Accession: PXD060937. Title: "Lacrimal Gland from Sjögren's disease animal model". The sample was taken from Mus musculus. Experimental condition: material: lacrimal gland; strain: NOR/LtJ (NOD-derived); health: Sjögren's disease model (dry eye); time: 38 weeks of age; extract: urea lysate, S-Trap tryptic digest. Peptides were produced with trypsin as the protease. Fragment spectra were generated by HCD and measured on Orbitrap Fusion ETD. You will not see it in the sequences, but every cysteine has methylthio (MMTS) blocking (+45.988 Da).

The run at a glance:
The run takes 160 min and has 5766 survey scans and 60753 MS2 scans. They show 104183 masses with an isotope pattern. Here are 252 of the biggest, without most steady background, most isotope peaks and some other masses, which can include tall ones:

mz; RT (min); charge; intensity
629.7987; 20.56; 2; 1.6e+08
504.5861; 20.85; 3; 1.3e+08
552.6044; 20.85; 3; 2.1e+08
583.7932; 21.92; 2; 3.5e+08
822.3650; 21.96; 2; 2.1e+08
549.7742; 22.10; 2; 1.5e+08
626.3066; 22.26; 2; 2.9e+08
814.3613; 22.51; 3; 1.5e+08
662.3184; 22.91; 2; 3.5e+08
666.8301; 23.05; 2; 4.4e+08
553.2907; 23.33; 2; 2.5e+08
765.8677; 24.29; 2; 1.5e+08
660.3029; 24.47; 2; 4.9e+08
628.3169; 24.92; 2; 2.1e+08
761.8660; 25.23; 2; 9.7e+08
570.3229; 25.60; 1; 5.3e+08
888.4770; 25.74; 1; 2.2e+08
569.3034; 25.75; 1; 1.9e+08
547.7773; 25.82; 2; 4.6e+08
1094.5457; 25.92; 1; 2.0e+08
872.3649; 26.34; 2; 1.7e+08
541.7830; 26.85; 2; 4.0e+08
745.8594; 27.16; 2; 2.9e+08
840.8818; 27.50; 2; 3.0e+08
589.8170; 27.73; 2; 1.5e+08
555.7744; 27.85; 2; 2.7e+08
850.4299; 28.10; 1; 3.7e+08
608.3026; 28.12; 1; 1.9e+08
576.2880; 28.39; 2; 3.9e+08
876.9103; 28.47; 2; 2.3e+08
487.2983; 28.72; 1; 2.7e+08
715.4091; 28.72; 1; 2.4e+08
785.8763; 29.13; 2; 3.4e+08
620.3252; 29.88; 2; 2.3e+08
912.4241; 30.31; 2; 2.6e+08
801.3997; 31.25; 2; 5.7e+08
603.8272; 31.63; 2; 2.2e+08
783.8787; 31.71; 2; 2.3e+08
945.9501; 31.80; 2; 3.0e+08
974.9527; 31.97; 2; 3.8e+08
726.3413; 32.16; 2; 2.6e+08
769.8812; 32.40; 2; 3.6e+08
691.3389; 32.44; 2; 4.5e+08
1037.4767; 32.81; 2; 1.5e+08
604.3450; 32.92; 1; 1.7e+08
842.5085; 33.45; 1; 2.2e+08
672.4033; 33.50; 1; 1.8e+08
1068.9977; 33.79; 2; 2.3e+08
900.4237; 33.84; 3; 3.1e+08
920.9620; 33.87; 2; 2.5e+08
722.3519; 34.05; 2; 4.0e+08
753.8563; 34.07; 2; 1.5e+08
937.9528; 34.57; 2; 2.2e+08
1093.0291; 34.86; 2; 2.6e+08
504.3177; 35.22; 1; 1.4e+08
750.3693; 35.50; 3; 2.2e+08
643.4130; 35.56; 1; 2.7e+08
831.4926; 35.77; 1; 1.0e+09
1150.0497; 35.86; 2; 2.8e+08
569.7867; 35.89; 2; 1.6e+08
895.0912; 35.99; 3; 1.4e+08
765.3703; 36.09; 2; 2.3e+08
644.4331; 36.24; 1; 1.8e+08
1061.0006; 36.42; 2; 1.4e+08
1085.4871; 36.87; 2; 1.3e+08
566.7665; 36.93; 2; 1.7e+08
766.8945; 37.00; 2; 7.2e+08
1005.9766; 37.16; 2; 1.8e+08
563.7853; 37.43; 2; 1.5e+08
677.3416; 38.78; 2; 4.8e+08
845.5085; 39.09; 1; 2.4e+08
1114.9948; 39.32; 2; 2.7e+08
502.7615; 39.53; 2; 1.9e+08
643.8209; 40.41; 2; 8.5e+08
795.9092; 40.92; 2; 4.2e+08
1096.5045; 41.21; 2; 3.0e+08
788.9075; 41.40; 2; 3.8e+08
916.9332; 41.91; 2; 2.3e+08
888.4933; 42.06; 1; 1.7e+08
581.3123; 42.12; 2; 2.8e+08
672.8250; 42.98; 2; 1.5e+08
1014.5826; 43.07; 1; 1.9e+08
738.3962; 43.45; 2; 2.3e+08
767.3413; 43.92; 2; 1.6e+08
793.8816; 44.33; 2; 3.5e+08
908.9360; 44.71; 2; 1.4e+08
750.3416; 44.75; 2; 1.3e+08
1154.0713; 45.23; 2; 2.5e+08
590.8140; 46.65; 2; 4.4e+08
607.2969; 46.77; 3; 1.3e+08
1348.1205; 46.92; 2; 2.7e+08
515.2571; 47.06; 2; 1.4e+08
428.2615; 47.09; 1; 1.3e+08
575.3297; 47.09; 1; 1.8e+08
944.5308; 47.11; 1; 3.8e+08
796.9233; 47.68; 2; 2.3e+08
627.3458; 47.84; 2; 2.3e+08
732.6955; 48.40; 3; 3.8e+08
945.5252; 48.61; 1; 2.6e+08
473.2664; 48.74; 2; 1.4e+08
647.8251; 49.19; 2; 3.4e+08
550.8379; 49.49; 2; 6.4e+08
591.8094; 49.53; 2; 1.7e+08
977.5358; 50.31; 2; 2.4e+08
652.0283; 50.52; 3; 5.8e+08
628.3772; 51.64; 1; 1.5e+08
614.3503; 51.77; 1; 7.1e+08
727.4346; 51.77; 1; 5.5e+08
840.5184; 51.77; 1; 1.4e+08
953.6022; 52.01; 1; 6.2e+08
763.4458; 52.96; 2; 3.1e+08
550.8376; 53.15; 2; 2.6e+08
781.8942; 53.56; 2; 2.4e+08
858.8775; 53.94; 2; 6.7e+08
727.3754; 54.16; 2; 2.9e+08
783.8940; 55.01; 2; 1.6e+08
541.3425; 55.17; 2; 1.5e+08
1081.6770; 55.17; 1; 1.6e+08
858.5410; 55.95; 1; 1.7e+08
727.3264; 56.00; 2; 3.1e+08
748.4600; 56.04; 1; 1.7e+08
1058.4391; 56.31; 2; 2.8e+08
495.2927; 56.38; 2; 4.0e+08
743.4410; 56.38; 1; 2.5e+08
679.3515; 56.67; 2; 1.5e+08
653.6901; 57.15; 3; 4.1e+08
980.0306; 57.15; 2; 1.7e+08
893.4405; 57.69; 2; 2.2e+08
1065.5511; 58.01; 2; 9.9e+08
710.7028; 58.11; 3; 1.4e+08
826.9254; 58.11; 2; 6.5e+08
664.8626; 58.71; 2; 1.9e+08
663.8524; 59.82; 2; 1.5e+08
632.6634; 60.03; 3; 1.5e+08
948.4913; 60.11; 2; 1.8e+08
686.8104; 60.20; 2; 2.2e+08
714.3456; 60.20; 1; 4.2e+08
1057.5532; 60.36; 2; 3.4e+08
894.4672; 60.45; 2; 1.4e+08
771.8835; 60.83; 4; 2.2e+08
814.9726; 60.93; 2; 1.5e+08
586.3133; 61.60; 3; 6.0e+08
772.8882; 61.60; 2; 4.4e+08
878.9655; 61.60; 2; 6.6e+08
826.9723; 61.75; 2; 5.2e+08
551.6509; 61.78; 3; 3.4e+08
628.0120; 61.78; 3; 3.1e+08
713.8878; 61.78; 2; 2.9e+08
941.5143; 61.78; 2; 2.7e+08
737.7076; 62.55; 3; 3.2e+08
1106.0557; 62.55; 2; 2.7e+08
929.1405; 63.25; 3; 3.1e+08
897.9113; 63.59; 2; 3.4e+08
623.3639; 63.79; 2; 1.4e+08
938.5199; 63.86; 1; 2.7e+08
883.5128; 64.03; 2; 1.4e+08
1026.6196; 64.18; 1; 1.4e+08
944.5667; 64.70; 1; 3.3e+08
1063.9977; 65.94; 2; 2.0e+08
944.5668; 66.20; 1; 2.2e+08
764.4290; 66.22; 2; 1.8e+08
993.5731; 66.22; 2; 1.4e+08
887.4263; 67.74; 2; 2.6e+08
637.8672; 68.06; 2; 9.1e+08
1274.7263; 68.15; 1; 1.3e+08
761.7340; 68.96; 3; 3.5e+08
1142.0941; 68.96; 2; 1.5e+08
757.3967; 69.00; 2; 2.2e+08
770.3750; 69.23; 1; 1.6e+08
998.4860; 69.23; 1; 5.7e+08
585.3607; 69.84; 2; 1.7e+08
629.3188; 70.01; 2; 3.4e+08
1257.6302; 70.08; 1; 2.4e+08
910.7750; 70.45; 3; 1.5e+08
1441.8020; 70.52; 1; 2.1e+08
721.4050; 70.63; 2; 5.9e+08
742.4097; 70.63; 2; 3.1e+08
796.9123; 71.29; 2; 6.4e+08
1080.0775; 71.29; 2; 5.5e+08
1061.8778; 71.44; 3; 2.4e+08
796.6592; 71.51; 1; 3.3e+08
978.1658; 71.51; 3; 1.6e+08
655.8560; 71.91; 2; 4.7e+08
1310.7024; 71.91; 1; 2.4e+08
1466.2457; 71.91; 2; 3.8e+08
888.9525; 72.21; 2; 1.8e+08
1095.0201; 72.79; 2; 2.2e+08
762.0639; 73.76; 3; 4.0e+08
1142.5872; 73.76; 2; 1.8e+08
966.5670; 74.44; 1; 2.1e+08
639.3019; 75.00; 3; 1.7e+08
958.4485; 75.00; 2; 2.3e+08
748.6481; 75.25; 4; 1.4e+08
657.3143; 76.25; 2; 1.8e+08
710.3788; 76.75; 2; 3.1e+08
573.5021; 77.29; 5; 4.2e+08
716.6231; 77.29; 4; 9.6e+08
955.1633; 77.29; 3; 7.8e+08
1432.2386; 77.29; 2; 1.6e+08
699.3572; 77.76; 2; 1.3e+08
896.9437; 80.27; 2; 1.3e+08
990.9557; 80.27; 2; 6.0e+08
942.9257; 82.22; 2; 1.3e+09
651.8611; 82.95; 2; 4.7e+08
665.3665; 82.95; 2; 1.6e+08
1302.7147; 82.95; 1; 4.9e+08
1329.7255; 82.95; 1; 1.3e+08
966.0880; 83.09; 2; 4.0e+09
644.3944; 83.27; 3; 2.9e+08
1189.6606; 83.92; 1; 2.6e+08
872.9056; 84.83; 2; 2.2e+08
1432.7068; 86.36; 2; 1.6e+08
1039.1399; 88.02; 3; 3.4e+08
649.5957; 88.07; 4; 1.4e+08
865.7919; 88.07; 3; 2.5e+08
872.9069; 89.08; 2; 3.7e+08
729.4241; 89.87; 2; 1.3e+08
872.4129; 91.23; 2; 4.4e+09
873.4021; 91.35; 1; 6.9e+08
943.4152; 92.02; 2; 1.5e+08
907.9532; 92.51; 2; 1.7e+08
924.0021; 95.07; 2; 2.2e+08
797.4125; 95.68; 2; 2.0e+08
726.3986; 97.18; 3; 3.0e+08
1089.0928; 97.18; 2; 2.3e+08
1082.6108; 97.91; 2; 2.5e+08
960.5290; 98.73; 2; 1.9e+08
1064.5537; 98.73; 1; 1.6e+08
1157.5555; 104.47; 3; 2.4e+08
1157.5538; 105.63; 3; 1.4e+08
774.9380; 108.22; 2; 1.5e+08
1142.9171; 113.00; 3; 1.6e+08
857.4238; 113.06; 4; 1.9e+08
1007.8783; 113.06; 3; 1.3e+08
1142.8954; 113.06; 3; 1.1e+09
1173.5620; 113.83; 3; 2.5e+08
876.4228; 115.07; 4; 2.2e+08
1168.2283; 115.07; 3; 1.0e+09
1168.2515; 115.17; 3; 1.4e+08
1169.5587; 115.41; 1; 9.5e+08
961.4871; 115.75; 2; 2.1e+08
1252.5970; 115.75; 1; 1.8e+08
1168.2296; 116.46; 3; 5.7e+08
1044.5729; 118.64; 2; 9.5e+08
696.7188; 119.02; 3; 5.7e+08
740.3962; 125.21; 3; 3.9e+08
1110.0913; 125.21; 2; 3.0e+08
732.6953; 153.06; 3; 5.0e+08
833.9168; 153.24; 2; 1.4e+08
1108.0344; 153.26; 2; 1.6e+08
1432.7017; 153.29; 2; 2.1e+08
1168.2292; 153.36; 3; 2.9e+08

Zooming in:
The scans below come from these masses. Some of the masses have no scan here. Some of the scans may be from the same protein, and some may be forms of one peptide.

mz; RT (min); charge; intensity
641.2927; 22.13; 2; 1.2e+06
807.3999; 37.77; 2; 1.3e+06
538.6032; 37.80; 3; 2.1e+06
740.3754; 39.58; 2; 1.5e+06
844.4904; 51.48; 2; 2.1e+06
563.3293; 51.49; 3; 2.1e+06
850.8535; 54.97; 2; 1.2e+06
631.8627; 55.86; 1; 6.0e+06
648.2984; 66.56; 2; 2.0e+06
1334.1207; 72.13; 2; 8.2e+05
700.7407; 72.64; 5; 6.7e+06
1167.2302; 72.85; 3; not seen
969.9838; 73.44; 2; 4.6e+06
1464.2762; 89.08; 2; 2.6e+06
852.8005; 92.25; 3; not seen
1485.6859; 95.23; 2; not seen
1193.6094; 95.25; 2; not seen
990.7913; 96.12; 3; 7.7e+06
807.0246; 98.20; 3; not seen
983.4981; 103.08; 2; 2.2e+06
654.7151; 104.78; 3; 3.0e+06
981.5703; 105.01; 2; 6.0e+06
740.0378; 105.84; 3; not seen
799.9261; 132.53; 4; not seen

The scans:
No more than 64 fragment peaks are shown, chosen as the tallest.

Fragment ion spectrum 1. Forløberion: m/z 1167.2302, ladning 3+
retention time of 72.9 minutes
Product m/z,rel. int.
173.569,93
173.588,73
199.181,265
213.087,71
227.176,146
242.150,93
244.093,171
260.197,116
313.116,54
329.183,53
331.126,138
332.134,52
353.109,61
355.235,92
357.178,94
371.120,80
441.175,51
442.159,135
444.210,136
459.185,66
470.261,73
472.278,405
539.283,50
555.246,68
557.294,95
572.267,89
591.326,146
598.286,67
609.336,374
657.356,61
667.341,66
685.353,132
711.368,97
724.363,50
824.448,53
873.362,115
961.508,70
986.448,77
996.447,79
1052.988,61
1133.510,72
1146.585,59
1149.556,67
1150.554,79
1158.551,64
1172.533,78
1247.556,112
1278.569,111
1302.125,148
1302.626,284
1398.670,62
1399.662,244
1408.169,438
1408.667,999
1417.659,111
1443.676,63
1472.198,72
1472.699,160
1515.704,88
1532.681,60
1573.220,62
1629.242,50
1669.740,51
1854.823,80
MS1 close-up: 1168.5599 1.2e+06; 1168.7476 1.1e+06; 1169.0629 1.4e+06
Call: LLQDSGAPDGTLNIIHGQHDAVNFICDHPDIK
Confidence: confident
Alternatives: none in contention
Protein: Methylmalonate-semialdehyde/malonate-semialdehyde dehydrogenase [acylating], mitochondrial (Aldh6a1, Q9EQ20)
Explained peaks: 199.181 -> a2, 213.087 -> internal PD, 227.176 -> b2, 242.150 -> internal LQ, 244.093 -> internal QD, 260.197 -> y2, 313.116 -> internal QDS-18, 329.183 -> internal TLN, 331.126 -> internal QDS, 355.235 -> b3, 357.178 -> internal LQD, 444.210 -> internal LQDS, 470.261 -> b4, 472.278 -> y4, 539.283 -> b5-18, 557.294 -> b5, 591.326 -> y5-18, 598.286 -> internal PDGTLN, 609.336 -> y5, 657.356 -> a7, 667.341 -> b7-18, 685.353 -> b7, 724.363 -> y6, 873.362 -> y7, 986.448 -> y8, 996.447 -> y17^2+, 1052.988 -> y18^2+, 1133.510 -> y9, 1247.556 -> y10, 1302.125 -> y23^2+, 1302.626 -> y23^2+ iso1, 1399.662 -> y12-18, 1408.169 -> y25^2+, 1408.667 -> y25^2+ iso1, 1417.659 -> y12, 1443.676 -> y26^2+, 1472.198 -> y27^2+, 1472.699 -> y27^2+ iso1, 1515.704 -> y28^2+, 1532.681 -> y13, 1573.220 -> y29^2+, 1669.740 -> y14, 1854.823 -> y16

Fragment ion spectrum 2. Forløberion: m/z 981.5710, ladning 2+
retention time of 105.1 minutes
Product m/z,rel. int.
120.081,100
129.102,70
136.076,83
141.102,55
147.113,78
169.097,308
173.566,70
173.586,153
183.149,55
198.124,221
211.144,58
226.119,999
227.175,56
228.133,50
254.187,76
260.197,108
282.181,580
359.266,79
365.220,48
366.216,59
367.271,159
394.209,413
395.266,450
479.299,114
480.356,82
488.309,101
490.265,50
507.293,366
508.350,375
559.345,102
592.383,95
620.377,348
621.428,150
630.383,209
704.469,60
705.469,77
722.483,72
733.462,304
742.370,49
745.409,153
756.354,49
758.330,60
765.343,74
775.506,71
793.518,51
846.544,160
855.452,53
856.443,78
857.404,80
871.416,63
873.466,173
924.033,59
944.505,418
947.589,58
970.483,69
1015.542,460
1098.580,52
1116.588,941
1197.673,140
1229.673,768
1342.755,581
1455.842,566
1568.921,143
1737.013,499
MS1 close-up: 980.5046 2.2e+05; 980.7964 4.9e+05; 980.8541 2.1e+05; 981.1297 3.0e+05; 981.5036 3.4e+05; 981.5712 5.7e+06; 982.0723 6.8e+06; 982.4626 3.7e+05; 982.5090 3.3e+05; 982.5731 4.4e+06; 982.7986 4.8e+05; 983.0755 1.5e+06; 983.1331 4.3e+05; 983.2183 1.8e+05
Call: PQPAILLLTAAQDAAEVLK
Confidence: confident
Alternatives: none in contention
Protein: Torsin-1A-interacting protein 1 (Tor1aip1, Q921T2)
Explained peaks: 129.102 -> y1-18, 141.102 -> internal PA-28, 147.113 -> y1, 169.097 -> internal PA, 198.124 -> a2, 226.119 -> b2, 227.175 -> internal IL, 260.197 -> y2, 282.181 -> internal PAI, 359.266 -> y3, 366.216 -> a4, 394.209 -> b4, 395.266 -> internal PAIL, 479.299 -> a5, 488.309 -> y4, 490.265 -> b5-17, 507.293 -> b5, 508.350 -> internal PAILL, 559.345 -> y5, 592.383 -> a6, 620.377 -> b6, 630.383 -> y6, 705.469 -> a7, 733.462 -> b7, 745.409 -> y7, 846.544 -> b8, 855.452 -> y8-18, 856.443 -> y8-17, 873.466 -> y8, 924.033 -> y18-18^2+, 944.505 -> y9, 947.589 -> b9, 1015.542 -> y10, 1098.580 -> y11-18, 1116.588 -> y11, 1229.673 -> y12, 1342.755 -> y13, 1455.842 -> y14, 1568.921 -> y15, 1737.013 -> y17

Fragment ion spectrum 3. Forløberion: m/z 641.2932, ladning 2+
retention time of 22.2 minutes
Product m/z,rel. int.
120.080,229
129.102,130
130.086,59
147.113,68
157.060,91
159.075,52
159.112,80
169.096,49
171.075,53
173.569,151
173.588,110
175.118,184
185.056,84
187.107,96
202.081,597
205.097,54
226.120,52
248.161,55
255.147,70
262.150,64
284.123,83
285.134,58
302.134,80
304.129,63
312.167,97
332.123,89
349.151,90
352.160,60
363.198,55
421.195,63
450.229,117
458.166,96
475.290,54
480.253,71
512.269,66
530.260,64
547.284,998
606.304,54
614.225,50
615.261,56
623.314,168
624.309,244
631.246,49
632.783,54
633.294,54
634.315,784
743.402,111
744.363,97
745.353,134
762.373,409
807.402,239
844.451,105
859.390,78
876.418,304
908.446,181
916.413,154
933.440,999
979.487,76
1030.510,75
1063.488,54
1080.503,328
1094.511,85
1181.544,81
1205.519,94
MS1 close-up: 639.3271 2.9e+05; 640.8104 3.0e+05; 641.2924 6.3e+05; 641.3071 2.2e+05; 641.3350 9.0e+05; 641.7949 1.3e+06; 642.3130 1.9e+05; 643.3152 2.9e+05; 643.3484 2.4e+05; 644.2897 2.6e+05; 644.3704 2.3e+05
Call: SNFGNQSPSTSR
Confidence: confident
Alternatives: none in contention
Protein: Torsin-1A-interacting protein 1 (Tor1aip1, Q921T2)
Explained peaks: 120.080 -> Imm-F, 175.118 -> y1, 185.056 -> b2-17, 202.081 -> b2, 205.097 -> internal FG, 262.150 -> y2, 332.123 -> b3-17, 349.151 -> b3, 363.198 -> y3, 450.229 -> y4, 530.260 -> y5-17, 547.284 -> y5, 631.246 -> b6-17, 632.783 -> parent-17^2+, 634.315 -> y6, 744.363 -> y7-18, 745.353 -> y7-17, 762.373 -> y7, 859.390 -> y8-17, 876.418 -> y8, 916.413 -> y9-17, 933.440 -> y9, 1063.488 -> y10-17, 1080.503 -> y10

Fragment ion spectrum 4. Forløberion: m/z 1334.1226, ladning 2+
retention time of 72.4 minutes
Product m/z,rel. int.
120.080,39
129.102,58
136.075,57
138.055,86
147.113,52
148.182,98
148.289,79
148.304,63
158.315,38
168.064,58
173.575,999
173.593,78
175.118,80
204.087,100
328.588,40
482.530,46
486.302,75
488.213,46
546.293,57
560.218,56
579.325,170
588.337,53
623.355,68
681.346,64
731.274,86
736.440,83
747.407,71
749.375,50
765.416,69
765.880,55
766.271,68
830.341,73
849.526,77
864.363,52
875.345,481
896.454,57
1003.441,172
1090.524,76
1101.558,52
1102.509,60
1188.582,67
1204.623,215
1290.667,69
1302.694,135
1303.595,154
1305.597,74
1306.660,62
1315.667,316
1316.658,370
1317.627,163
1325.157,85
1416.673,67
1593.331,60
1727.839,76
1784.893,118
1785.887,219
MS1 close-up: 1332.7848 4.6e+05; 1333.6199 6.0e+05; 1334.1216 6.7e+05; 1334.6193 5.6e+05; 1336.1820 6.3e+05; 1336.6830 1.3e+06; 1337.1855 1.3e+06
Call: GYEN(+0.98)GNFVGPTIISNVKPSMTCYK selected as M+1
Confidence: probable
Alternatives: none in contention
Protein: Methylmalonate-semialdehyde/malonate-semialdehyde dehydrogenase [acylating], mitochondrial (Aldh6a1, Q9EQ20)
Explained peaks: 120.080 -> Imm-F, 129.102 -> y1-18, 136.075 -> Imm-Y, 147.113 -> y1, 560.218 -> y4, 766.271 -> b7-17, 864.363 -> b8-18, 875.345 -> y7, 896.454 -> b17^2+, 1003.441 -> y8, 1101.558 -> y20^2+, 1102.509 -> y9, 1303.595 -> y11, 1416.673 -> y12, 1727.839 -> y15, 1784.893 -> y16, 1785.887 -> y16 iso1

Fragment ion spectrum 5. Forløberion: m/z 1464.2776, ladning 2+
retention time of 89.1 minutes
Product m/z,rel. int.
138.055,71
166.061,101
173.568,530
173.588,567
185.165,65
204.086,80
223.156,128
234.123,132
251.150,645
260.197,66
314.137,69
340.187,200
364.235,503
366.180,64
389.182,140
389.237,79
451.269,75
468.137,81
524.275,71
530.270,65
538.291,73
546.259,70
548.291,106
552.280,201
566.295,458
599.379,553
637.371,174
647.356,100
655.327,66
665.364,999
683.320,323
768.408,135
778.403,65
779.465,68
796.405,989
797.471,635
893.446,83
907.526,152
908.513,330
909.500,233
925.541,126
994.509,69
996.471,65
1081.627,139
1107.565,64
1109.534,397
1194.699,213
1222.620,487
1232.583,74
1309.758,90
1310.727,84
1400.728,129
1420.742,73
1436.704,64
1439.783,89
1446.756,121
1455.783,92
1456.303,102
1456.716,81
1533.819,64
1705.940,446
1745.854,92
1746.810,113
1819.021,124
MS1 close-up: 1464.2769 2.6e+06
Call: IHISDVMPTDLPGLEDLGVQPTPLELK
Confidence: confident
Alternatives: none in contention
Protein: NADH dehydrogenase [ubiquinone] 1 alpha subcomplex subunit 9, mitochondrial (Ndufa9, Q9DC69)
Explained peaks: 223.156 -> a2, 251.150 -> b2, 260.197 -> y2, 314.137 -> internal PTD, 340.187 -> internal PLE, 364.235 -> b3, 389.237 -> y3, 451.269 -> b4, 524.275 -> internal PTDLP, 538.291 -> internal PTPLE, 548.291 -> b5-18, 566.295 -> b5, 599.379 -> y5, 637.371 -> a6, 647.356 -> b6-18, 665.364 -> b6, 768.408 -> a7, 778.403 -> b7-18, 779.465 -> y7-18, 796.405 -> b7, 797.471 -> y7, 893.446 -> b8, 907.526 -> y8-18, 908.513 -> y8-17, 925.541 -> y8, 994.509 -> b9, 1081.627 -> y10, 1109.534 -> b10, 1194.699 -> y11, 1222.620 -> b11, 1309.758 -> y12, 1455.783 -> parent-17^2+, 1705.940 -> y16, 1819.021 -> y17

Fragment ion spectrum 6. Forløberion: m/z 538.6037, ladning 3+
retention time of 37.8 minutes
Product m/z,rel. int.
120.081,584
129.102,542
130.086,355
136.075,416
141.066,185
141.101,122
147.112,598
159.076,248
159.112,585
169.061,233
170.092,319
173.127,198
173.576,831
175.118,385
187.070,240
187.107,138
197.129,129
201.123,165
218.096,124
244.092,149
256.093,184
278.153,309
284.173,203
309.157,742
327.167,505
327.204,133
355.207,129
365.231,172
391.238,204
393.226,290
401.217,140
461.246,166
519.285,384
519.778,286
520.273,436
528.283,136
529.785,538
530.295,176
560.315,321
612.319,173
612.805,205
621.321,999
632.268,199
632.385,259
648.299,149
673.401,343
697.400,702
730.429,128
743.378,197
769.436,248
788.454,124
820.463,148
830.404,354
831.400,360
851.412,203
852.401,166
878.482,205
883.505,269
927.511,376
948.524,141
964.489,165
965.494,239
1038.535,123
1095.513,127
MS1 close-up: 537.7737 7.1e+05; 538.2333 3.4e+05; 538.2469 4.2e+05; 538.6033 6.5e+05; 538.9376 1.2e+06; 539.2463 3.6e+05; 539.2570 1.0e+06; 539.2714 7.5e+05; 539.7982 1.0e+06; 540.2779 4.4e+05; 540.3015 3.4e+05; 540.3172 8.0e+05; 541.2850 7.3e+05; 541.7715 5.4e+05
Call: EGSVGEQGTHLQLMK
Confidence: confident
Alternatives: none in contention
Protein: Antigen peptide transporter 1 (Tap1, P21958)
Explained peaks: 129.102 -> y1-18, 130.086 -> y1-17, 147.112 -> y1, 159.076 -> a2, 169.061 -> b2-18, 187.070 -> b2, 256.093 -> b3-18, 278.153 -> y2, 391.238 -> y3, 519.285 -> y9-18^2+, 519.778 -> y9-17^2+, 528.283 -> y9^2+, 612.319 -> y11-18^2+, 612.805 -> y11-17^2+, 621.321 -> y11^2+, 632.385 -> y5, 769.436 -> y6, 927.511 -> y8, 1038.535 -> y9-17, 1095.513 -> b11

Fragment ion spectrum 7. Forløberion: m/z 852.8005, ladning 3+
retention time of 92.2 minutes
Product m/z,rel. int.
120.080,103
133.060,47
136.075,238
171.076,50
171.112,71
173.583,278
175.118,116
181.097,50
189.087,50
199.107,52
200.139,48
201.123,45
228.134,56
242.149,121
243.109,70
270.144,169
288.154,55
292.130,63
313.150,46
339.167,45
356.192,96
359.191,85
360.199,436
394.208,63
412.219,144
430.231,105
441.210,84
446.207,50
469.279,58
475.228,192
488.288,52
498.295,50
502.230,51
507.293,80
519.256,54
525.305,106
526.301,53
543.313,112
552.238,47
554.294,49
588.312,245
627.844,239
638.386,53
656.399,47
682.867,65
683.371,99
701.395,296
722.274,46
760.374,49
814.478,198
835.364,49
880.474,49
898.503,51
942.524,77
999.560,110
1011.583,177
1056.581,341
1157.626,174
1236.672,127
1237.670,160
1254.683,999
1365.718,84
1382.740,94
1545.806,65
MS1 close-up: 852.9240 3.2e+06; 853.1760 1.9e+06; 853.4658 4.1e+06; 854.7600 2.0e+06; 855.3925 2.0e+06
Call: STVAALLQNLYQPTGGQLLLDGQR
Confidence: confident
Alternatives: none in contention
Protein: a variant or close relative of Antigen peptide transporter 1 (Tap1, P21958)
Explained peaks: 136.075 -> Imm-Y, 171.076 -> b2-18, 171.112 -> internal VA, 175.118 -> y1, 181.097 -> internal PT-18, 189.087 -> b2, 199.107 -> internal PT, 200.139 -> internal NL-28, 201.123 -> internal TV, 228.134 -> internal NL, 242.149 -> internal LQ, 243.109 -> internal QN, 270.144 -> b3-18, 288.154 -> b3, 292.130 -> internal YQ, 313.150 -> internal PTGG, 356.192 -> internal LQN, 359.191 -> b4, 360.199 -> y3, 412.219 -> b5-18, 430.231 -> b5, 441.210 -> internal PTGGQ, 469.279 -> internal LLQN, 475.228 -> y4, 519.256 -> internal QNLY, 525.305 -> b6-18, 543.313 -> b6, 554.294 -> internal PTGGQL, 588.312 -> y5, 627.844 -> y12^2+, 638.386 -> b7-18, 656.399 -> b7, 682.867 -> y13-18^2+, 683.371 -> y13-18^2+ iso1, 701.395 -> y6, 814.478 -> y7, 898.503 -> b9, 999.560 -> y9, 1011.583 -> b10, 1056.581 -> y10, 1157.626 -> y11, 1236.672 -> y12-18, 1237.670 -> y12-18 iso1, 1254.683 -> y12, 1365.718 -> y13-17, 1382.740 -> y13, 1545.806 -> y14

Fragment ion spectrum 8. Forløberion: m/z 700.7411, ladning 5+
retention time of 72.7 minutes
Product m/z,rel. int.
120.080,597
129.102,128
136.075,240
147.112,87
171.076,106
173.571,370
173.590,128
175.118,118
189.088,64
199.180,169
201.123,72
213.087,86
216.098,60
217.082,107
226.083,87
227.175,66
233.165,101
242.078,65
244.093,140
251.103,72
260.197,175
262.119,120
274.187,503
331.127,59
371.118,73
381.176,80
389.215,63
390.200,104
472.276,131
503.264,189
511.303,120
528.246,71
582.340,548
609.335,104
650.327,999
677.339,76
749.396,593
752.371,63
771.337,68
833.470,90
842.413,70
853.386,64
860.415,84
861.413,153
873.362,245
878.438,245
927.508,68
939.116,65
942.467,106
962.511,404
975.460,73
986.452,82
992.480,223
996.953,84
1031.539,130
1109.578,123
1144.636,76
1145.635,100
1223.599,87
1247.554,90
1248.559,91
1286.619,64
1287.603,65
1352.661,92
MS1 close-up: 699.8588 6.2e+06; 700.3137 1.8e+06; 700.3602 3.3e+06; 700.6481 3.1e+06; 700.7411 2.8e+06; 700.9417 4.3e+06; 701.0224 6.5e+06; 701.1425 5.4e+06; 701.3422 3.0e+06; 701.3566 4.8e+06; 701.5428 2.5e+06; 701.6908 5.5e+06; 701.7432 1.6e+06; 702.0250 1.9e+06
The same neutral mass as scan 1, at another charge and at about the same time. Shared peaks include that scan's b2, y2, y4, y5, y7 and y10.
Call: LLQDSGAPDGTLNIIHGQHDAVNFICDHPDIK
Confidence: probable
Alternatives: none in contention
Protein: Methylmalonate-semialdehyde/malonate-semialdehyde dehydrogenase [acylating], mitochondrial (Aldh6a1, Q9EQ20)
Explained peaks: 120.080 -> Imm-F, 129.102 -> y1-18, 147.112 -> y1, 199.180 -> a2, 227.175 -> b2, 260.197 -> y2, 472.276 -> y4, 609.335 -> y5, 873.362 -> y7, 939.116 -> y25^3+, 1247.554 -> y10, 1248.559 -> y10 iso1

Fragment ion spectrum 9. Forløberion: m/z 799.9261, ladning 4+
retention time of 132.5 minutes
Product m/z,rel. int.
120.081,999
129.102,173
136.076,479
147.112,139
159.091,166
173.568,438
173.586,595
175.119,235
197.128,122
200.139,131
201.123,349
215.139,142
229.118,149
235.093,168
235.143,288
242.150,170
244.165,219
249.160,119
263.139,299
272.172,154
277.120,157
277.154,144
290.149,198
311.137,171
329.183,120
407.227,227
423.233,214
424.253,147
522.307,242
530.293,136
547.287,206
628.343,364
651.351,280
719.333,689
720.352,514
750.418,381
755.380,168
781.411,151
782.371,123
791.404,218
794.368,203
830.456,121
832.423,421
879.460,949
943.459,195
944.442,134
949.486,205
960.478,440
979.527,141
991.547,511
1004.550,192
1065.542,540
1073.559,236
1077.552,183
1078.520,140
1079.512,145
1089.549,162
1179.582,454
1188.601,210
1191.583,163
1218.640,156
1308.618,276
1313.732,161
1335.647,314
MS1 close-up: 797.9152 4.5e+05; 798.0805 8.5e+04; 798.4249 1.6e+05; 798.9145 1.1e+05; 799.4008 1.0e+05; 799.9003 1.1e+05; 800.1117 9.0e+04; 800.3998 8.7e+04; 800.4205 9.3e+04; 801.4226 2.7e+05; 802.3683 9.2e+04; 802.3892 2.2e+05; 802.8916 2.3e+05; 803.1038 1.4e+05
Call: ICLAEAFLTADTILNTLQNISEGLVVYPK selected as M+1
Confidence: possible
Alternatives: none in contention
Protein: Adenylosuccinate lyase (Adsl, P54822), if the peptide is right
Explained peaks: 120.081 -> Imm-F, 129.102 -> y1-18, 136.076 -> Imm-Y, 147.112 -> y1, 235.093 -> a2, 244.165 -> y2, 407.227 -> y3, 794.368 -> b7, 991.547 -> y9, 1079.512 -> b10

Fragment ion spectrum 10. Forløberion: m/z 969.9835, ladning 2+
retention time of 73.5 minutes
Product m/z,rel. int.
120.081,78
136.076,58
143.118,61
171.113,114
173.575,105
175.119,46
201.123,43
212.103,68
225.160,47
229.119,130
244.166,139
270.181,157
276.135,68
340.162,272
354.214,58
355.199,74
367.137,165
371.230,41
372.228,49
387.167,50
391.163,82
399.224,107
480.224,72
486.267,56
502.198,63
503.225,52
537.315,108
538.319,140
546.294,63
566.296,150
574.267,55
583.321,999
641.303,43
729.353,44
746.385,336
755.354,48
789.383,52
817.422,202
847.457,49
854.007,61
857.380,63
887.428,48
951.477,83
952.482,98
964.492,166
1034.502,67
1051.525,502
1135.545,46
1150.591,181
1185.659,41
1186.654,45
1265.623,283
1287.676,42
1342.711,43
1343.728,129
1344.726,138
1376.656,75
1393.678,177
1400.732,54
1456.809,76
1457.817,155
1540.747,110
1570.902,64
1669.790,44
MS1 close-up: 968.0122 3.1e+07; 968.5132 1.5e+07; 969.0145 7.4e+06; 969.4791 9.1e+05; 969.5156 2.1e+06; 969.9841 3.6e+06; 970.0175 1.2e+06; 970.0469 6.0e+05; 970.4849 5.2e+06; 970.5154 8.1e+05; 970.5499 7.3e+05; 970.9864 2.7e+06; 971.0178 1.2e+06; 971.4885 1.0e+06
Call: GLVEFQDVSFAYPNQPK
Confidence: confident
Alternatives: none in contention
Protein: Antigen peptide transporter 1 (Tap1, P21958)
Explained peaks: 120.081 -> Imm-F, 136.076 -> Imm-Y, 143.118 -> a2, 171.113 -> b2, 201.123 -> internal VE-28, 212.103 -> internal PN, 229.119 -> internal VE, 244.166 -> y2, 270.181 -> b3, 276.135 -> internal FQ, 340.162 -> internal PNQ, 354.214 -> y3-18, 355.199 -> y3-17, 371.230 -> a4, 372.228 -> y3, 391.163 -> internal FQD, 399.224 -> b4, 486.267 -> y4, 503.225 -> internal YPNQ, 546.294 -> b5, 566.296 -> y5-17, 583.321 -> y5, 729.353 -> y6-17, 746.385 -> y6, 789.383 -> b7, 817.422 -> y7, 964.492 -> y8, 1034.502 -> y9-17, 1051.525 -> y9, 1150.591 -> y10, 1265.623 -> y11, 1376.656 -> y12-17, 1393.678 -> y12, 1540.747 -> y13, 1669.790 -> y14

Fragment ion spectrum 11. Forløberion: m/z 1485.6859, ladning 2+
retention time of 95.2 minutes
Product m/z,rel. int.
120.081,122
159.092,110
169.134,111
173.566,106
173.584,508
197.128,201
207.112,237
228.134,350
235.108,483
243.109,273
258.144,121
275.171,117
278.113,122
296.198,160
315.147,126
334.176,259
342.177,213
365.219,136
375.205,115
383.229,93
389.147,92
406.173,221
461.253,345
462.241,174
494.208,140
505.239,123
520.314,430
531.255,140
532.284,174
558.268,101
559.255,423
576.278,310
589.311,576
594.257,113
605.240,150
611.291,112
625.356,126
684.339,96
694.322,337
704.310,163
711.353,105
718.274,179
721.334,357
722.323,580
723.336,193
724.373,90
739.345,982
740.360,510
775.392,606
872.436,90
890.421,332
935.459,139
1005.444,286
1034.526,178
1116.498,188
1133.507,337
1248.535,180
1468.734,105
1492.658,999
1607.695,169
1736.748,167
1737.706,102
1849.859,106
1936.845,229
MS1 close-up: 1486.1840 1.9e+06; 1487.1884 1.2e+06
Call: SFVQNYPVVSIEDPFDQDDWGAWQK
Confidence: confident
Alternatives: none in contention
Protein: Alpha-enolase (Eno1, P17182)
Explained peaks: 120.081 -> Imm-F, 159.092 -> Imm-W, 169.134 -> internal PV-28, 197.128 -> internal PV, 207.112 -> a2, 228.134 -> internal VQ, 235.108 -> b2, 243.109 -> internal QN, 258.144 -> y2-17, 275.171 -> y2, 278.113 -> internal NY, 296.198 -> internal PVV, 315.147 -> internal WQ, 334.176 -> b3, 342.177 -> internal VQN, 375.205 -> internal FVQ, 383.229 -> internal PVVS, 406.173 -> internal QNY, 461.253 -> y3, 462.241 -> b4, 505.239 -> internal VQNY, 532.284 -> y4, 558.268 -> b5-18, 559.255 -> b5-17, 576.278 -> b5, 589.311 -> y5, 625.356 -> internal PVVSIE, 711.353 -> a6, 718.274 -> internal PFDQDD, 721.334 -> b6-18, 722.323 -> b6-17, 739.345 -> b6, 775.392 -> y6, 890.421 -> y7, 935.459 -> b8, 1005.444 -> y8, 1034.526 -> b9, 1133.507 -> y9, 1248.535 -> y10, 1492.658 -> y12, 1607.695 -> y13, 1736.748 -> y14, 1936.845 -> y16

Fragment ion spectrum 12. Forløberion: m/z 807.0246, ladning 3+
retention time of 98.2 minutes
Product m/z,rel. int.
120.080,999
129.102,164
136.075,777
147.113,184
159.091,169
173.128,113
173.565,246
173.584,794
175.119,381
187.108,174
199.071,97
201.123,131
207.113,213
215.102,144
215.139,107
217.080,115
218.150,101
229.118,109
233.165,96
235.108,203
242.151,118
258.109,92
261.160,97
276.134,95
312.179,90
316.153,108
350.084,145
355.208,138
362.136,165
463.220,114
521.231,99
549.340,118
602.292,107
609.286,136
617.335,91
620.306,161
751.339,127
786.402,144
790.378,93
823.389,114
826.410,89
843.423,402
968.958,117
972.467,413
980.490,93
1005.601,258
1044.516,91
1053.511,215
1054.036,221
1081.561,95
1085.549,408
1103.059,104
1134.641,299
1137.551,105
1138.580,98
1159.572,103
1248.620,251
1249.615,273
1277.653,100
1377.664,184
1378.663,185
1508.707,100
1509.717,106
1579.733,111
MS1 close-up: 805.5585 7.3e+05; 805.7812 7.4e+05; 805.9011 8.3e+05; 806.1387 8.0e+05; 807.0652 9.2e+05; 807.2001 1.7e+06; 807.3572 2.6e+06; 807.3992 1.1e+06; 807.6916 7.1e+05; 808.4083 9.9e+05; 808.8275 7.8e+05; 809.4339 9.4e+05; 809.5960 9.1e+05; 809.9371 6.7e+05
Call: FSLDVCEAMEYLEGNNFVHR
Confidence: confident
Alternatives: none in contention
Protein: Tyrosine-protein kinase CSK (Csk, P41241)
Explained peaks: 120.080 -> Imm-F, 136.075 -> Imm-Y, 173.128 -> internal SL-28, 175.119 -> y1, 187.108 -> internal DV-28, 201.123 -> internal SL, 207.113 -> a2, 215.102 -> internal DV, 229.118 -> internal LD, 235.108 -> b2, 312.179 -> y2, 316.153 -> internal SLD, 350.084 -> internal CEA, 463.220 -> b4, 786.402 -> y6, 790.378 -> y13^2+, 843.423 -> y7, 972.467 -> y8, 1085.549 -> y9, 1248.620 -> y10, 1249.615 -> y10 iso1, 1377.664 -> y11, 1378.663 -> y11 iso1, 1508.707 -> y12, 1509.717 -> y12 iso1, 1579.733 -> y13

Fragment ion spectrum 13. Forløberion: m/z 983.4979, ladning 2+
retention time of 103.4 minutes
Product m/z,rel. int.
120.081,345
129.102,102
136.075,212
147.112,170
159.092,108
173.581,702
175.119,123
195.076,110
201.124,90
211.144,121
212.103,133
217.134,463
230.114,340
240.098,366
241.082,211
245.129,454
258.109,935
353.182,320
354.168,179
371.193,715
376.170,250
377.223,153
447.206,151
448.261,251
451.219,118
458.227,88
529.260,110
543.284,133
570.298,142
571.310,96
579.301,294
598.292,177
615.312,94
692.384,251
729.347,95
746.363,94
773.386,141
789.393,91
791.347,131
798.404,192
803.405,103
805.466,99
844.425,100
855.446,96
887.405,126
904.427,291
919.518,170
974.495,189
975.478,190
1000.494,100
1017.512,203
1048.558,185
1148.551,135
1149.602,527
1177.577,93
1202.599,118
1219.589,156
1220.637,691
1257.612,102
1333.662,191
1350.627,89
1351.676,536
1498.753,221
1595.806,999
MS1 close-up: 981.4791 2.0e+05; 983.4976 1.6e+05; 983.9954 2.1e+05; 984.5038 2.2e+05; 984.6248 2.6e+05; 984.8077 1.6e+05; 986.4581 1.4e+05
Call: QELPFMATENIIMAMVK
Confidence: confident
Alternatives: none in contention
Protein: Adenylosuccinate lyase (Adsl, P54822)
Explained peaks: 120.081 -> Imm-F, 129.102 -> y1-18, 147.112 -> y1, 211.144 -> internal LP, 217.134 -> internal PF-28, 230.114 -> a2, 240.098 -> b2-18, 241.082 -> b2-17, 245.129 -> internal PF, 258.109 -> b2, 353.182 -> b3-18, 354.168 -> b3-17, 371.193 -> b3, 376.170 -> internal PFM, 377.223 -> y3, 447.206 -> internal PFMA, 448.261 -> y4, 451.219 -> b4-17, 458.227 -> internal TENI, 579.301 -> y5, 598.292 -> b5-17, 615.312 -> b5, 692.384 -> y6, 746.363 -> b6, 789.393 -> y14-18^2+, 798.404 -> y14^2+, 805.466 -> y7, 919.518 -> y8, 974.495 -> parent-18^2+, 1048.558 -> y9, 1149.602 -> y10, 1220.637 -> y11, 1333.662 -> y12-18, 1351.676 -> y12, 1498.753 -> y13, 1595.806 -> y14

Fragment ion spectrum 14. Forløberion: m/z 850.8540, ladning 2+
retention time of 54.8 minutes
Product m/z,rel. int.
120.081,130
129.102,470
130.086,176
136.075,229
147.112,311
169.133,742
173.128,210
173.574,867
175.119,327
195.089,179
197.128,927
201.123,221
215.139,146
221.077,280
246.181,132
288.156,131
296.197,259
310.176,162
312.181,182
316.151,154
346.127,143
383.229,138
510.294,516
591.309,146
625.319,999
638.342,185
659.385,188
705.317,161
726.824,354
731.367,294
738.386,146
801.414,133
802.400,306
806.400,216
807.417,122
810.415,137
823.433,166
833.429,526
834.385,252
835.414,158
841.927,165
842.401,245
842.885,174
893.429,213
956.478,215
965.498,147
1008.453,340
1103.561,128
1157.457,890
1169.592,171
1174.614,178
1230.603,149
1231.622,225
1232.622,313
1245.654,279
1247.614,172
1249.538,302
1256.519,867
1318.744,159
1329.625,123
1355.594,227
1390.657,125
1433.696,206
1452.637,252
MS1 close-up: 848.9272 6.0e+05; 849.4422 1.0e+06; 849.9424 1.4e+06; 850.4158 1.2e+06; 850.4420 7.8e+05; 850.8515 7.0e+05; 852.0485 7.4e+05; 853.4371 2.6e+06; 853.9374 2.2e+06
Call: CVPVVCDSSQESEVK
Confidence: confident
Alternatives: none in contention
Protein: Dehydrogenase/reductase SDR family member 1 (Dhrs1, Q99L04)
Explained peaks: 129.102 -> y1-18, 130.086 -> y1-17, 147.112 -> y1, 221.077 -> a2, 246.181 -> y2, 296.197 -> internal VPV, 316.151 -> internal SEV, 346.127 -> b3, 591.309 -> y5, 726.824 -> y13^2+, 806.400 -> y7, 893.429 -> y8, 1008.453 -> y9, 1157.457 -> y10, 1256.519 -> y11, 1355.594 -> y12, 1452.637 -> y13

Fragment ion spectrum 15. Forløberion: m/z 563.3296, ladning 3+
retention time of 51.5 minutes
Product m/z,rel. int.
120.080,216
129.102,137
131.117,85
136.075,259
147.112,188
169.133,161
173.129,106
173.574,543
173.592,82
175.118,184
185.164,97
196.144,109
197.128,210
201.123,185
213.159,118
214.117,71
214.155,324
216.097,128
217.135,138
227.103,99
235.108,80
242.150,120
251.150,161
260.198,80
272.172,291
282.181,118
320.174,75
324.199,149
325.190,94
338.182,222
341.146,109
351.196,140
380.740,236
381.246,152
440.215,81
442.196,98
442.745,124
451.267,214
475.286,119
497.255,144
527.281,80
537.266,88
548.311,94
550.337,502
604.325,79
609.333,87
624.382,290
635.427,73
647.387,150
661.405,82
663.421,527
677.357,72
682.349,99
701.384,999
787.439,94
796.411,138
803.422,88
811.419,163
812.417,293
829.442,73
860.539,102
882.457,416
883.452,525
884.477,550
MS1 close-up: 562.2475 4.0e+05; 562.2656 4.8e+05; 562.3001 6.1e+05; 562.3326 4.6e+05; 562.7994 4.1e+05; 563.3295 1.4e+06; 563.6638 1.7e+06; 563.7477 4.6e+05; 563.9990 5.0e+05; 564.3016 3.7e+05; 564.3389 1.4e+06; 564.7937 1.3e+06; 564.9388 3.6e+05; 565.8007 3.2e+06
Call: ISHLVLPVQPENTLK
Confidence: confident
Alternatives: none in contention
Protein: Torsin-1A-interacting protein 1 (Tor1aip1, Q921T2)
Explained peaks: 129.102 -> y1-18, 147.112 -> y1, 173.129 -> a2, 201.123 -> b2, 217.135 -> b4-18^2+, 260.198 -> y2, 320.174 -> b3-18, 325.190 -> internal PVQ, 338.182 -> b3, 341.146 -> internal PEN, 351.196 -> y6^2+, 380.740 -> b7^2+, 442.196 -> internal PENT, 451.267 -> b4, 475.286 -> y4, 550.337 -> b5, 604.325 -> y5, 635.427 -> a6, 663.421 -> b6, 701.384 -> y6, 812.417 -> y7-17, 829.442 -> y7

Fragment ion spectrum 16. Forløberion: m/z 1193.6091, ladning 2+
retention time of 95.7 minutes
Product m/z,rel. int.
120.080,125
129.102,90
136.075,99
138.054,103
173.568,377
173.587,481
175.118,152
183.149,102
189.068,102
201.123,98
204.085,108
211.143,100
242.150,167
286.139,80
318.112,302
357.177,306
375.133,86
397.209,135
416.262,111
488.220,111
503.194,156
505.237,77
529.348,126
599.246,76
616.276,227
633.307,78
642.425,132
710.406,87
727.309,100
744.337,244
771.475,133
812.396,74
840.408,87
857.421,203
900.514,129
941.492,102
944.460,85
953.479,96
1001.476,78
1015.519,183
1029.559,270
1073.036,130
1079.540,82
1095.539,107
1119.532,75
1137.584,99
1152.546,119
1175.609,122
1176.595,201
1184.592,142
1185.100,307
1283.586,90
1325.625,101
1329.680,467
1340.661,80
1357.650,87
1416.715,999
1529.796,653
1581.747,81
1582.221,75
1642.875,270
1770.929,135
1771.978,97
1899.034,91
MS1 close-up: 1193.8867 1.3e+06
Call: LQDMQQIISHYEEELIQLR
Confidence: confident
Alternatives: none in contention
Protein: Keratin, type I cytoskeletal 23 (Krt23, Q99PS0) (or a close relative), a common contaminant
Explained peaks: 136.075 -> Imm-Y, 175.118 -> y1, 201.123 -> internal IS, 242.150 -> b2, 357.177 -> b3, 375.133 -> internal QDM, 416.262 -> y3, 488.220 -> b4, 503.194 -> internal QDMQ, 529.348 -> y4, 599.246 -> b5-17, 616.276 -> b5, 642.425 -> y5, 727.309 -> b6-17, 744.337 -> b6, 771.475 -> y6, 840.408 -> b7-17, 857.421 -> b7, 900.514 -> y7, 941.492 -> y15-17^2+, 953.479 -> b8-17, 1015.519 -> y16^2+, 1029.559 -> y8, 1073.036 -> y17^2+, 1175.609 -> y9-17, 1176.595 -> b10-18, 1184.592 -> parent-18^2+, 1185.100 -> parent-17^2+, 1329.680 -> y10, 1357.650 -> b11, 1416.715 -> y11, 1529.796 -> y12, 1642.875 -> y13, 1770.929 -> y14

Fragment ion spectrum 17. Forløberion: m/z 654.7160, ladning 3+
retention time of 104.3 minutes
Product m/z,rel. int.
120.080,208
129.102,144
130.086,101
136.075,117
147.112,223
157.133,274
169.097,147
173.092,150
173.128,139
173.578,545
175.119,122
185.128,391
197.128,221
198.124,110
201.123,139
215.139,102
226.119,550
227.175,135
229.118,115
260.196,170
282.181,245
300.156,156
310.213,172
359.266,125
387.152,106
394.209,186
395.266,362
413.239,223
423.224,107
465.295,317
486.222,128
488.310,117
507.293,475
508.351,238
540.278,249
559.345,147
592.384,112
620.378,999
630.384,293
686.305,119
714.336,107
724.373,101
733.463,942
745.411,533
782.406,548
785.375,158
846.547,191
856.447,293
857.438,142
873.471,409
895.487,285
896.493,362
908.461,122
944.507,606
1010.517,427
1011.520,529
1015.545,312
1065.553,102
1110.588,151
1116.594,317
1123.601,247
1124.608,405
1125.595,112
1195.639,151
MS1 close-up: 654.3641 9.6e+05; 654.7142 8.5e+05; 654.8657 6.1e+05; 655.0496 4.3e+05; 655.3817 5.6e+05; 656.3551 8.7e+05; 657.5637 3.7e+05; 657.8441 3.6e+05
Same neutral mass as scan 2, at another charge. Shared peaks include scan 2's y4, y5, y6, y7, y8, y9, y10 and y11.
Call: PQPAILLLTAAQDAAEVLK
Confidence: confident
Alternatives: none in contention
Protein: Torsin-1A-interacting protein 1 (Tor1aip1, Q921T2)
Explained peaks: 129.102 -> y1-18, 130.086 -> y1-17, 147.112 -> y1, 157.133 -> internal AI-28, 169.097 -> internal PA, 173.092 -> internal TA, 185.128 -> internal AI, 197.128 -> internal LT-18, 198.124 -> a2, 201.123 -> internal EV-28, 215.139 -> internal LT, 226.119 -> b2, 227.175 -> internal IL, 229.118 -> internal EV, 260.196 -> y2, 282.181 -> internal PAI, 300.156 -> internal AEV, 359.266 -> y3, 387.152 -> internal DAAE, 394.209 -> b4, 395.266 -> internal PAIL, 413.239 -> internal AEVL, 488.310 -> y4, 507.293 -> b5, 508.351 -> internal PAILL, 559.345 -> y5, 592.384 -> a6, 620.378 -> b6, 630.384 -> y6, 733.463 -> b7, 745.411 -> y7, 846.547 -> b8, 856.447 -> y8-17, 873.471 -> y8, 944.507 -> y9, 1015.545 -> y10, 1116.594 -> y11

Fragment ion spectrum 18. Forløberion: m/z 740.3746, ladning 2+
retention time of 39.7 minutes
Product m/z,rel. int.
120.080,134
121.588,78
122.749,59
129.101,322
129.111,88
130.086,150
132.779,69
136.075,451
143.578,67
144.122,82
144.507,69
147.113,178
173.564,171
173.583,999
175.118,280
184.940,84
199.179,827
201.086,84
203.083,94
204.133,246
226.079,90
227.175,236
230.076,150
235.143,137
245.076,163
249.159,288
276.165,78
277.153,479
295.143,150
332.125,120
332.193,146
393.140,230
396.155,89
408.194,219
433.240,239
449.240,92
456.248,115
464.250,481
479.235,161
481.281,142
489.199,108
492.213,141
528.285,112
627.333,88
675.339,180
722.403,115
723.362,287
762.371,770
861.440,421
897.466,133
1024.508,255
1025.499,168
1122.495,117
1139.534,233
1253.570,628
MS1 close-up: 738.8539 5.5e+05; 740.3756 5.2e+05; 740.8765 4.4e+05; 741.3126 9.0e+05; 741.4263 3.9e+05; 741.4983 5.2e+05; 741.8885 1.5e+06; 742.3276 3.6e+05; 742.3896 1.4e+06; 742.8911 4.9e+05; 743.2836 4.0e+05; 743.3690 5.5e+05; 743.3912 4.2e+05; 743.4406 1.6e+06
Call: LINDYVSNQTQGK
Confidence: confident
Alternatives: none in contention
Protein: Serpina3h protein (Serpina3h, A2RTV1)
Explained peaks: 129.101 -> y1-18, 130.086 -> y1-17, 136.075 -> Imm-Y, 147.113 -> y1, 199.179 -> a2, 204.133 -> y2, 227.175 -> b2, 230.076 -> internal ND, 332.193 -> y3, 393.140 -> internal NDY, 433.240 -> y4, 456.248 -> b4, 675.339 -> y6, 762.371 -> y7, 861.440 -> y8, 1024.508 -> y9, 1122.495 -> y10-17, 1139.534 -> y10, 1253.570 -> y11

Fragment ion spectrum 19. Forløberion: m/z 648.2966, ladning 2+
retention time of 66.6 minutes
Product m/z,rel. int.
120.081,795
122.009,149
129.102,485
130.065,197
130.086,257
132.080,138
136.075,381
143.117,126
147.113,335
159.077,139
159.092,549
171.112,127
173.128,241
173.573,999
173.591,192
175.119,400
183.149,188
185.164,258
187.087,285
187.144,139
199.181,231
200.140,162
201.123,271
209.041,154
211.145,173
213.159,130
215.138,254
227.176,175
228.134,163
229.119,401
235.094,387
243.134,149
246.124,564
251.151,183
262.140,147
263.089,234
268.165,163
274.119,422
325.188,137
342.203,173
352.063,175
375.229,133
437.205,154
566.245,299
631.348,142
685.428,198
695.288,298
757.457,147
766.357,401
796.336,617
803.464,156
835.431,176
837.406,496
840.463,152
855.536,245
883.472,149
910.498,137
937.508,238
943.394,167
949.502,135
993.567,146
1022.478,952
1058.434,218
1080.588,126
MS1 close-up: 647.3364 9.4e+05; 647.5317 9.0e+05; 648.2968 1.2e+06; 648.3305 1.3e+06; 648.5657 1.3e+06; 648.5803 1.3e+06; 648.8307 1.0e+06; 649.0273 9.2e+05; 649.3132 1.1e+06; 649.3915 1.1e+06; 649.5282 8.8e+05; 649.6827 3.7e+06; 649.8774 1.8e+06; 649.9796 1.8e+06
Call: SWGQASLECLR
Confidence: confident
Alternatives: none in contention
Protein: Macrophage mannose receptor 1 (Mrc1, Q61830)
Explained peaks: 159.092 -> Imm-W, 175.119 -> y1, 246.124 -> a2, 274.119 -> b2, 437.205 -> y3, 566.245 -> y4, 766.357 -> y6, 837.406 -> y7, 1022.478 -> y9
Likely interfering peptide: CSDFTEEICR (2+, m/z 647.73): 352.063 -> b3, 695.288 -> y5, 796.336 -> y6, 1058.434 -> y8

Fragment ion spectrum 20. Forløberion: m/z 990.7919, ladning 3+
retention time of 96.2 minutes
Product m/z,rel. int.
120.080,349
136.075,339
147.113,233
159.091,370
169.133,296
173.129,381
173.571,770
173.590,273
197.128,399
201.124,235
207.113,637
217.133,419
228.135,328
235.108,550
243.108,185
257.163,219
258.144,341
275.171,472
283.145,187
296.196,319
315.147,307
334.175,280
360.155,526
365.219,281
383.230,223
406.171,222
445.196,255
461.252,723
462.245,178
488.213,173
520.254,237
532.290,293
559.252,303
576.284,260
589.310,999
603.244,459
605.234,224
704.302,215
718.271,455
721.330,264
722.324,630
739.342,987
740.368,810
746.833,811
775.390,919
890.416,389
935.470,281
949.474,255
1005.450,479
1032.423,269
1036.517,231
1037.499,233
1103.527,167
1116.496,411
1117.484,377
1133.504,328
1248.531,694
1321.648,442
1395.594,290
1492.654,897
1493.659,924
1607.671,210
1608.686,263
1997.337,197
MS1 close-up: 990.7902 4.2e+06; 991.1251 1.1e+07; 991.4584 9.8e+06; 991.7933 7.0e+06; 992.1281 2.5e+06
Same neutral mass as scan 11, at another charge. The peaks in common include that scan's y5, y6, y7, y8, y9, y10, y12 and y13.
Call: SFVQNYPVVSIEDPFDQDDWGAWQK
Confidence: confident
Alternatives: none in contention
Protein: Alpha-enolase (Eno1, P17182)
Explained peaks: 120.080 -> Imm-F, 136.075 -> Imm-Y, 147.113 -> y1, 159.091 -> Imm-W, 169.133 -> internal PV-28, 173.129 -> internal SI-28, 197.128 -> internal PV, 201.124 -> internal SI, 207.113 -> a2, 228.135 -> internal VQ, 235.108 -> b2, 243.108 -> internal QN, 257.163 -> y2-18, 258.144 -> y2-17, 275.171 -> y2, 296.196 -> internal PVV, 315.147 -> internal WQ, 334.175 -> b3, 360.155 -> internal DPF, 383.230 -> internal PVVS, 406.171 -> internal QNY, 445.196 -> internal SIED, 461.252 -> y3, 488.213 -> internal PFDQ, 532.290 -> y4, 559.252 -> b5-17, 576.284 -> b5, 589.310 -> y5, 603.244 -> internal PFDQD, 718.271 -> internal PFDQDD, 721.330 -> b6-18, 722.324 -> b6-17, 739.342 -> b6, 746.833 -> y12^2+, 775.390 -> y6, 890.416 -> y7, 935.470 -> b8, 1005.450 -> y8, 1133.504 -> y9, 1248.531 -> y10, 1395.594 -> y11, 1492.654 -> y12, 1493.659 -> y12 iso1, 1607.671 -> y13, 1608.686 -> y13 iso1

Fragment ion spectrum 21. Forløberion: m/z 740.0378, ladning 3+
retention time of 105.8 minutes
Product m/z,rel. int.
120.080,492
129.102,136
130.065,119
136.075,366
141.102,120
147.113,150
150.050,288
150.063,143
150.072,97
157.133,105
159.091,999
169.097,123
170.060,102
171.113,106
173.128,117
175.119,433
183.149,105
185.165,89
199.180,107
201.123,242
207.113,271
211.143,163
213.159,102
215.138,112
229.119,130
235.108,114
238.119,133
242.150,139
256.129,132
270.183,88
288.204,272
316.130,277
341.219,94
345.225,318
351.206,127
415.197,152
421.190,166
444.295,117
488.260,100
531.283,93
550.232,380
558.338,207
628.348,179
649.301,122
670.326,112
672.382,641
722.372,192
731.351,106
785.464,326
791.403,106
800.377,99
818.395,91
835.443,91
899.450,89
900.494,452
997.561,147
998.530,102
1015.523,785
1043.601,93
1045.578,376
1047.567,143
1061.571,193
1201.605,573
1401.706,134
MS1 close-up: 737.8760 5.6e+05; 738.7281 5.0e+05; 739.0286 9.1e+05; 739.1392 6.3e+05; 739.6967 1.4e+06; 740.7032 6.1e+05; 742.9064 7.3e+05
Call: SFWEVPASIWDDINNVGLR
Confidence: confident
Alternatives: none in contention
Protein: Dehydrogenase/reductase SDR family member 1 (Dhrs1, Q99L04)
Explained peaks: 120.080 -> Imm-F, 141.102 -> internal PA-28, 159.091 -> Imm-W, 169.097 -> internal PA, 171.113 -> internal GL, 173.128 -> internal SI-28, 175.119 -> y1, 201.123 -> internal SI, 207.113 -> a2, 229.119 -> internal EV, 235.108 -> b2, 238.119 -> internal PAS-18, 256.129 -> internal PAS, 270.183 -> internal VGL, 288.204 -> y2, 316.130 -> internal WE, 345.225 -> y3, 415.197 -> internal WEV, 421.190 -> b3, 444.295 -> y4, 550.232 -> b4, 558.338 -> y5, 649.301 -> b5, 670.326 -> internal PASIWD, 672.382 -> y6, 785.464 -> y7, 899.450 -> y16^2+, 900.494 -> y8, 1015.523 -> y9, 1201.605 -> y10, 1401.706 -> y12

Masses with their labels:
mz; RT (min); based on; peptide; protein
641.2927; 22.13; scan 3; SNFGNQSPSTSR; Tor1aip1
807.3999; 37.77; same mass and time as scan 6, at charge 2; EGSVGEQGTHLQLMK; Tap1
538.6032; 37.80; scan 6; EGSVGEQGTHLQLMK; Tap1
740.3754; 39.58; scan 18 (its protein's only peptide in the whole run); LINDYVSNQTQGK; Serpina3h (rests on one peptide)
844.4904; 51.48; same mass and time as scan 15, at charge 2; ISHLVLPVQPENTLK; Tor1aip1
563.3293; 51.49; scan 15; ISHLVLPVQPENTLK; Tor1aip1
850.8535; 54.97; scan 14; CVPVVCDSSQESEVK; Dhrs1
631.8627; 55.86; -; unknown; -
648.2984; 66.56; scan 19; SWGQASLECLR; Mrc1
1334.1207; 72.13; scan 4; GYEN(+0.98)GNFVGPTIISNVKPSMTCYK selected as M+1; Aldh6a1
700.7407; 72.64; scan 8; LLQDSGAPDGTLNIIHGQHDAVNFICDHPDIK; Aldh6a1
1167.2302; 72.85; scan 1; LLQDSGAPDGTLNIIHGQHDAVNFICDHPDIK; Aldh6a1
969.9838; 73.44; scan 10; GLVEFQDVSFAYPNQPK; Tap1
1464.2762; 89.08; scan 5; IHISDVMPTDLPGLEDLGVQPTPLELK; Ndufa9
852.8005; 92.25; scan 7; STVAALLQNLYQPTGGQLLLDGQR; a variant or close relative of Tap1
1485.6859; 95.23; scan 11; SFVQNYPVVSIEDPFDQDDWGAWQK; Eno1
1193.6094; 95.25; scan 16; LQDMQQIISHYEEELIQLR; Krt23 (or a close relative), a contaminant
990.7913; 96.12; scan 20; SFVQNYPVVSIEDPFDQDDWGAWQK; Eno1
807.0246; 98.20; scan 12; FSLDVCEAMEYLEGNNFVHR; Csk
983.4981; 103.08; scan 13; QELPFMATENIIMAMVK; Adsl
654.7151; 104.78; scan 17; PQPAILLLTAAQDAAEVLK; Tor1aip1
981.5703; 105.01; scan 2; PQPAILLLTAAQDAAEVLK; Tor1aip1
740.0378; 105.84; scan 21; SFWEVPASIWDDINNVGLR; Dhrs1
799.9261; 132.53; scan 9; ICLAEAFLTADTILNTLQNISEGLVVYPK selected as M+1 (uncertain); Adsl, if the peptide is right

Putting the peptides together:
- Scans 1, 4 and 8: 2 peptides of Methylmalonate-semialdehyde/malonate-semialdehyde dehydrogenase [acylating], mitochondrial (Aldh6a1, Q9EQ20). These scans cover residues 224-255 and 392-415 of its 535 residues.
- Scans 2, 3, 15 and 17: 3 peptides of Torsin-1A-interacting protein 1 (Tor1aip1, Q921T2). These scans cover residues 322-333, 417-435 and 576-590 of its 595 residues.
- Scans 6, 7 and 10: 3 peptides of Antigen peptide transporter 1 (Tap1, P21958) or of its close relatives.
- Scans 14 and 21: 2 peptides of Dehydrogenase/reductase SDR family member 1 (Dhrs1, Q99L04). These scans cover residues 58-72 and 107-125 of its 313 residues.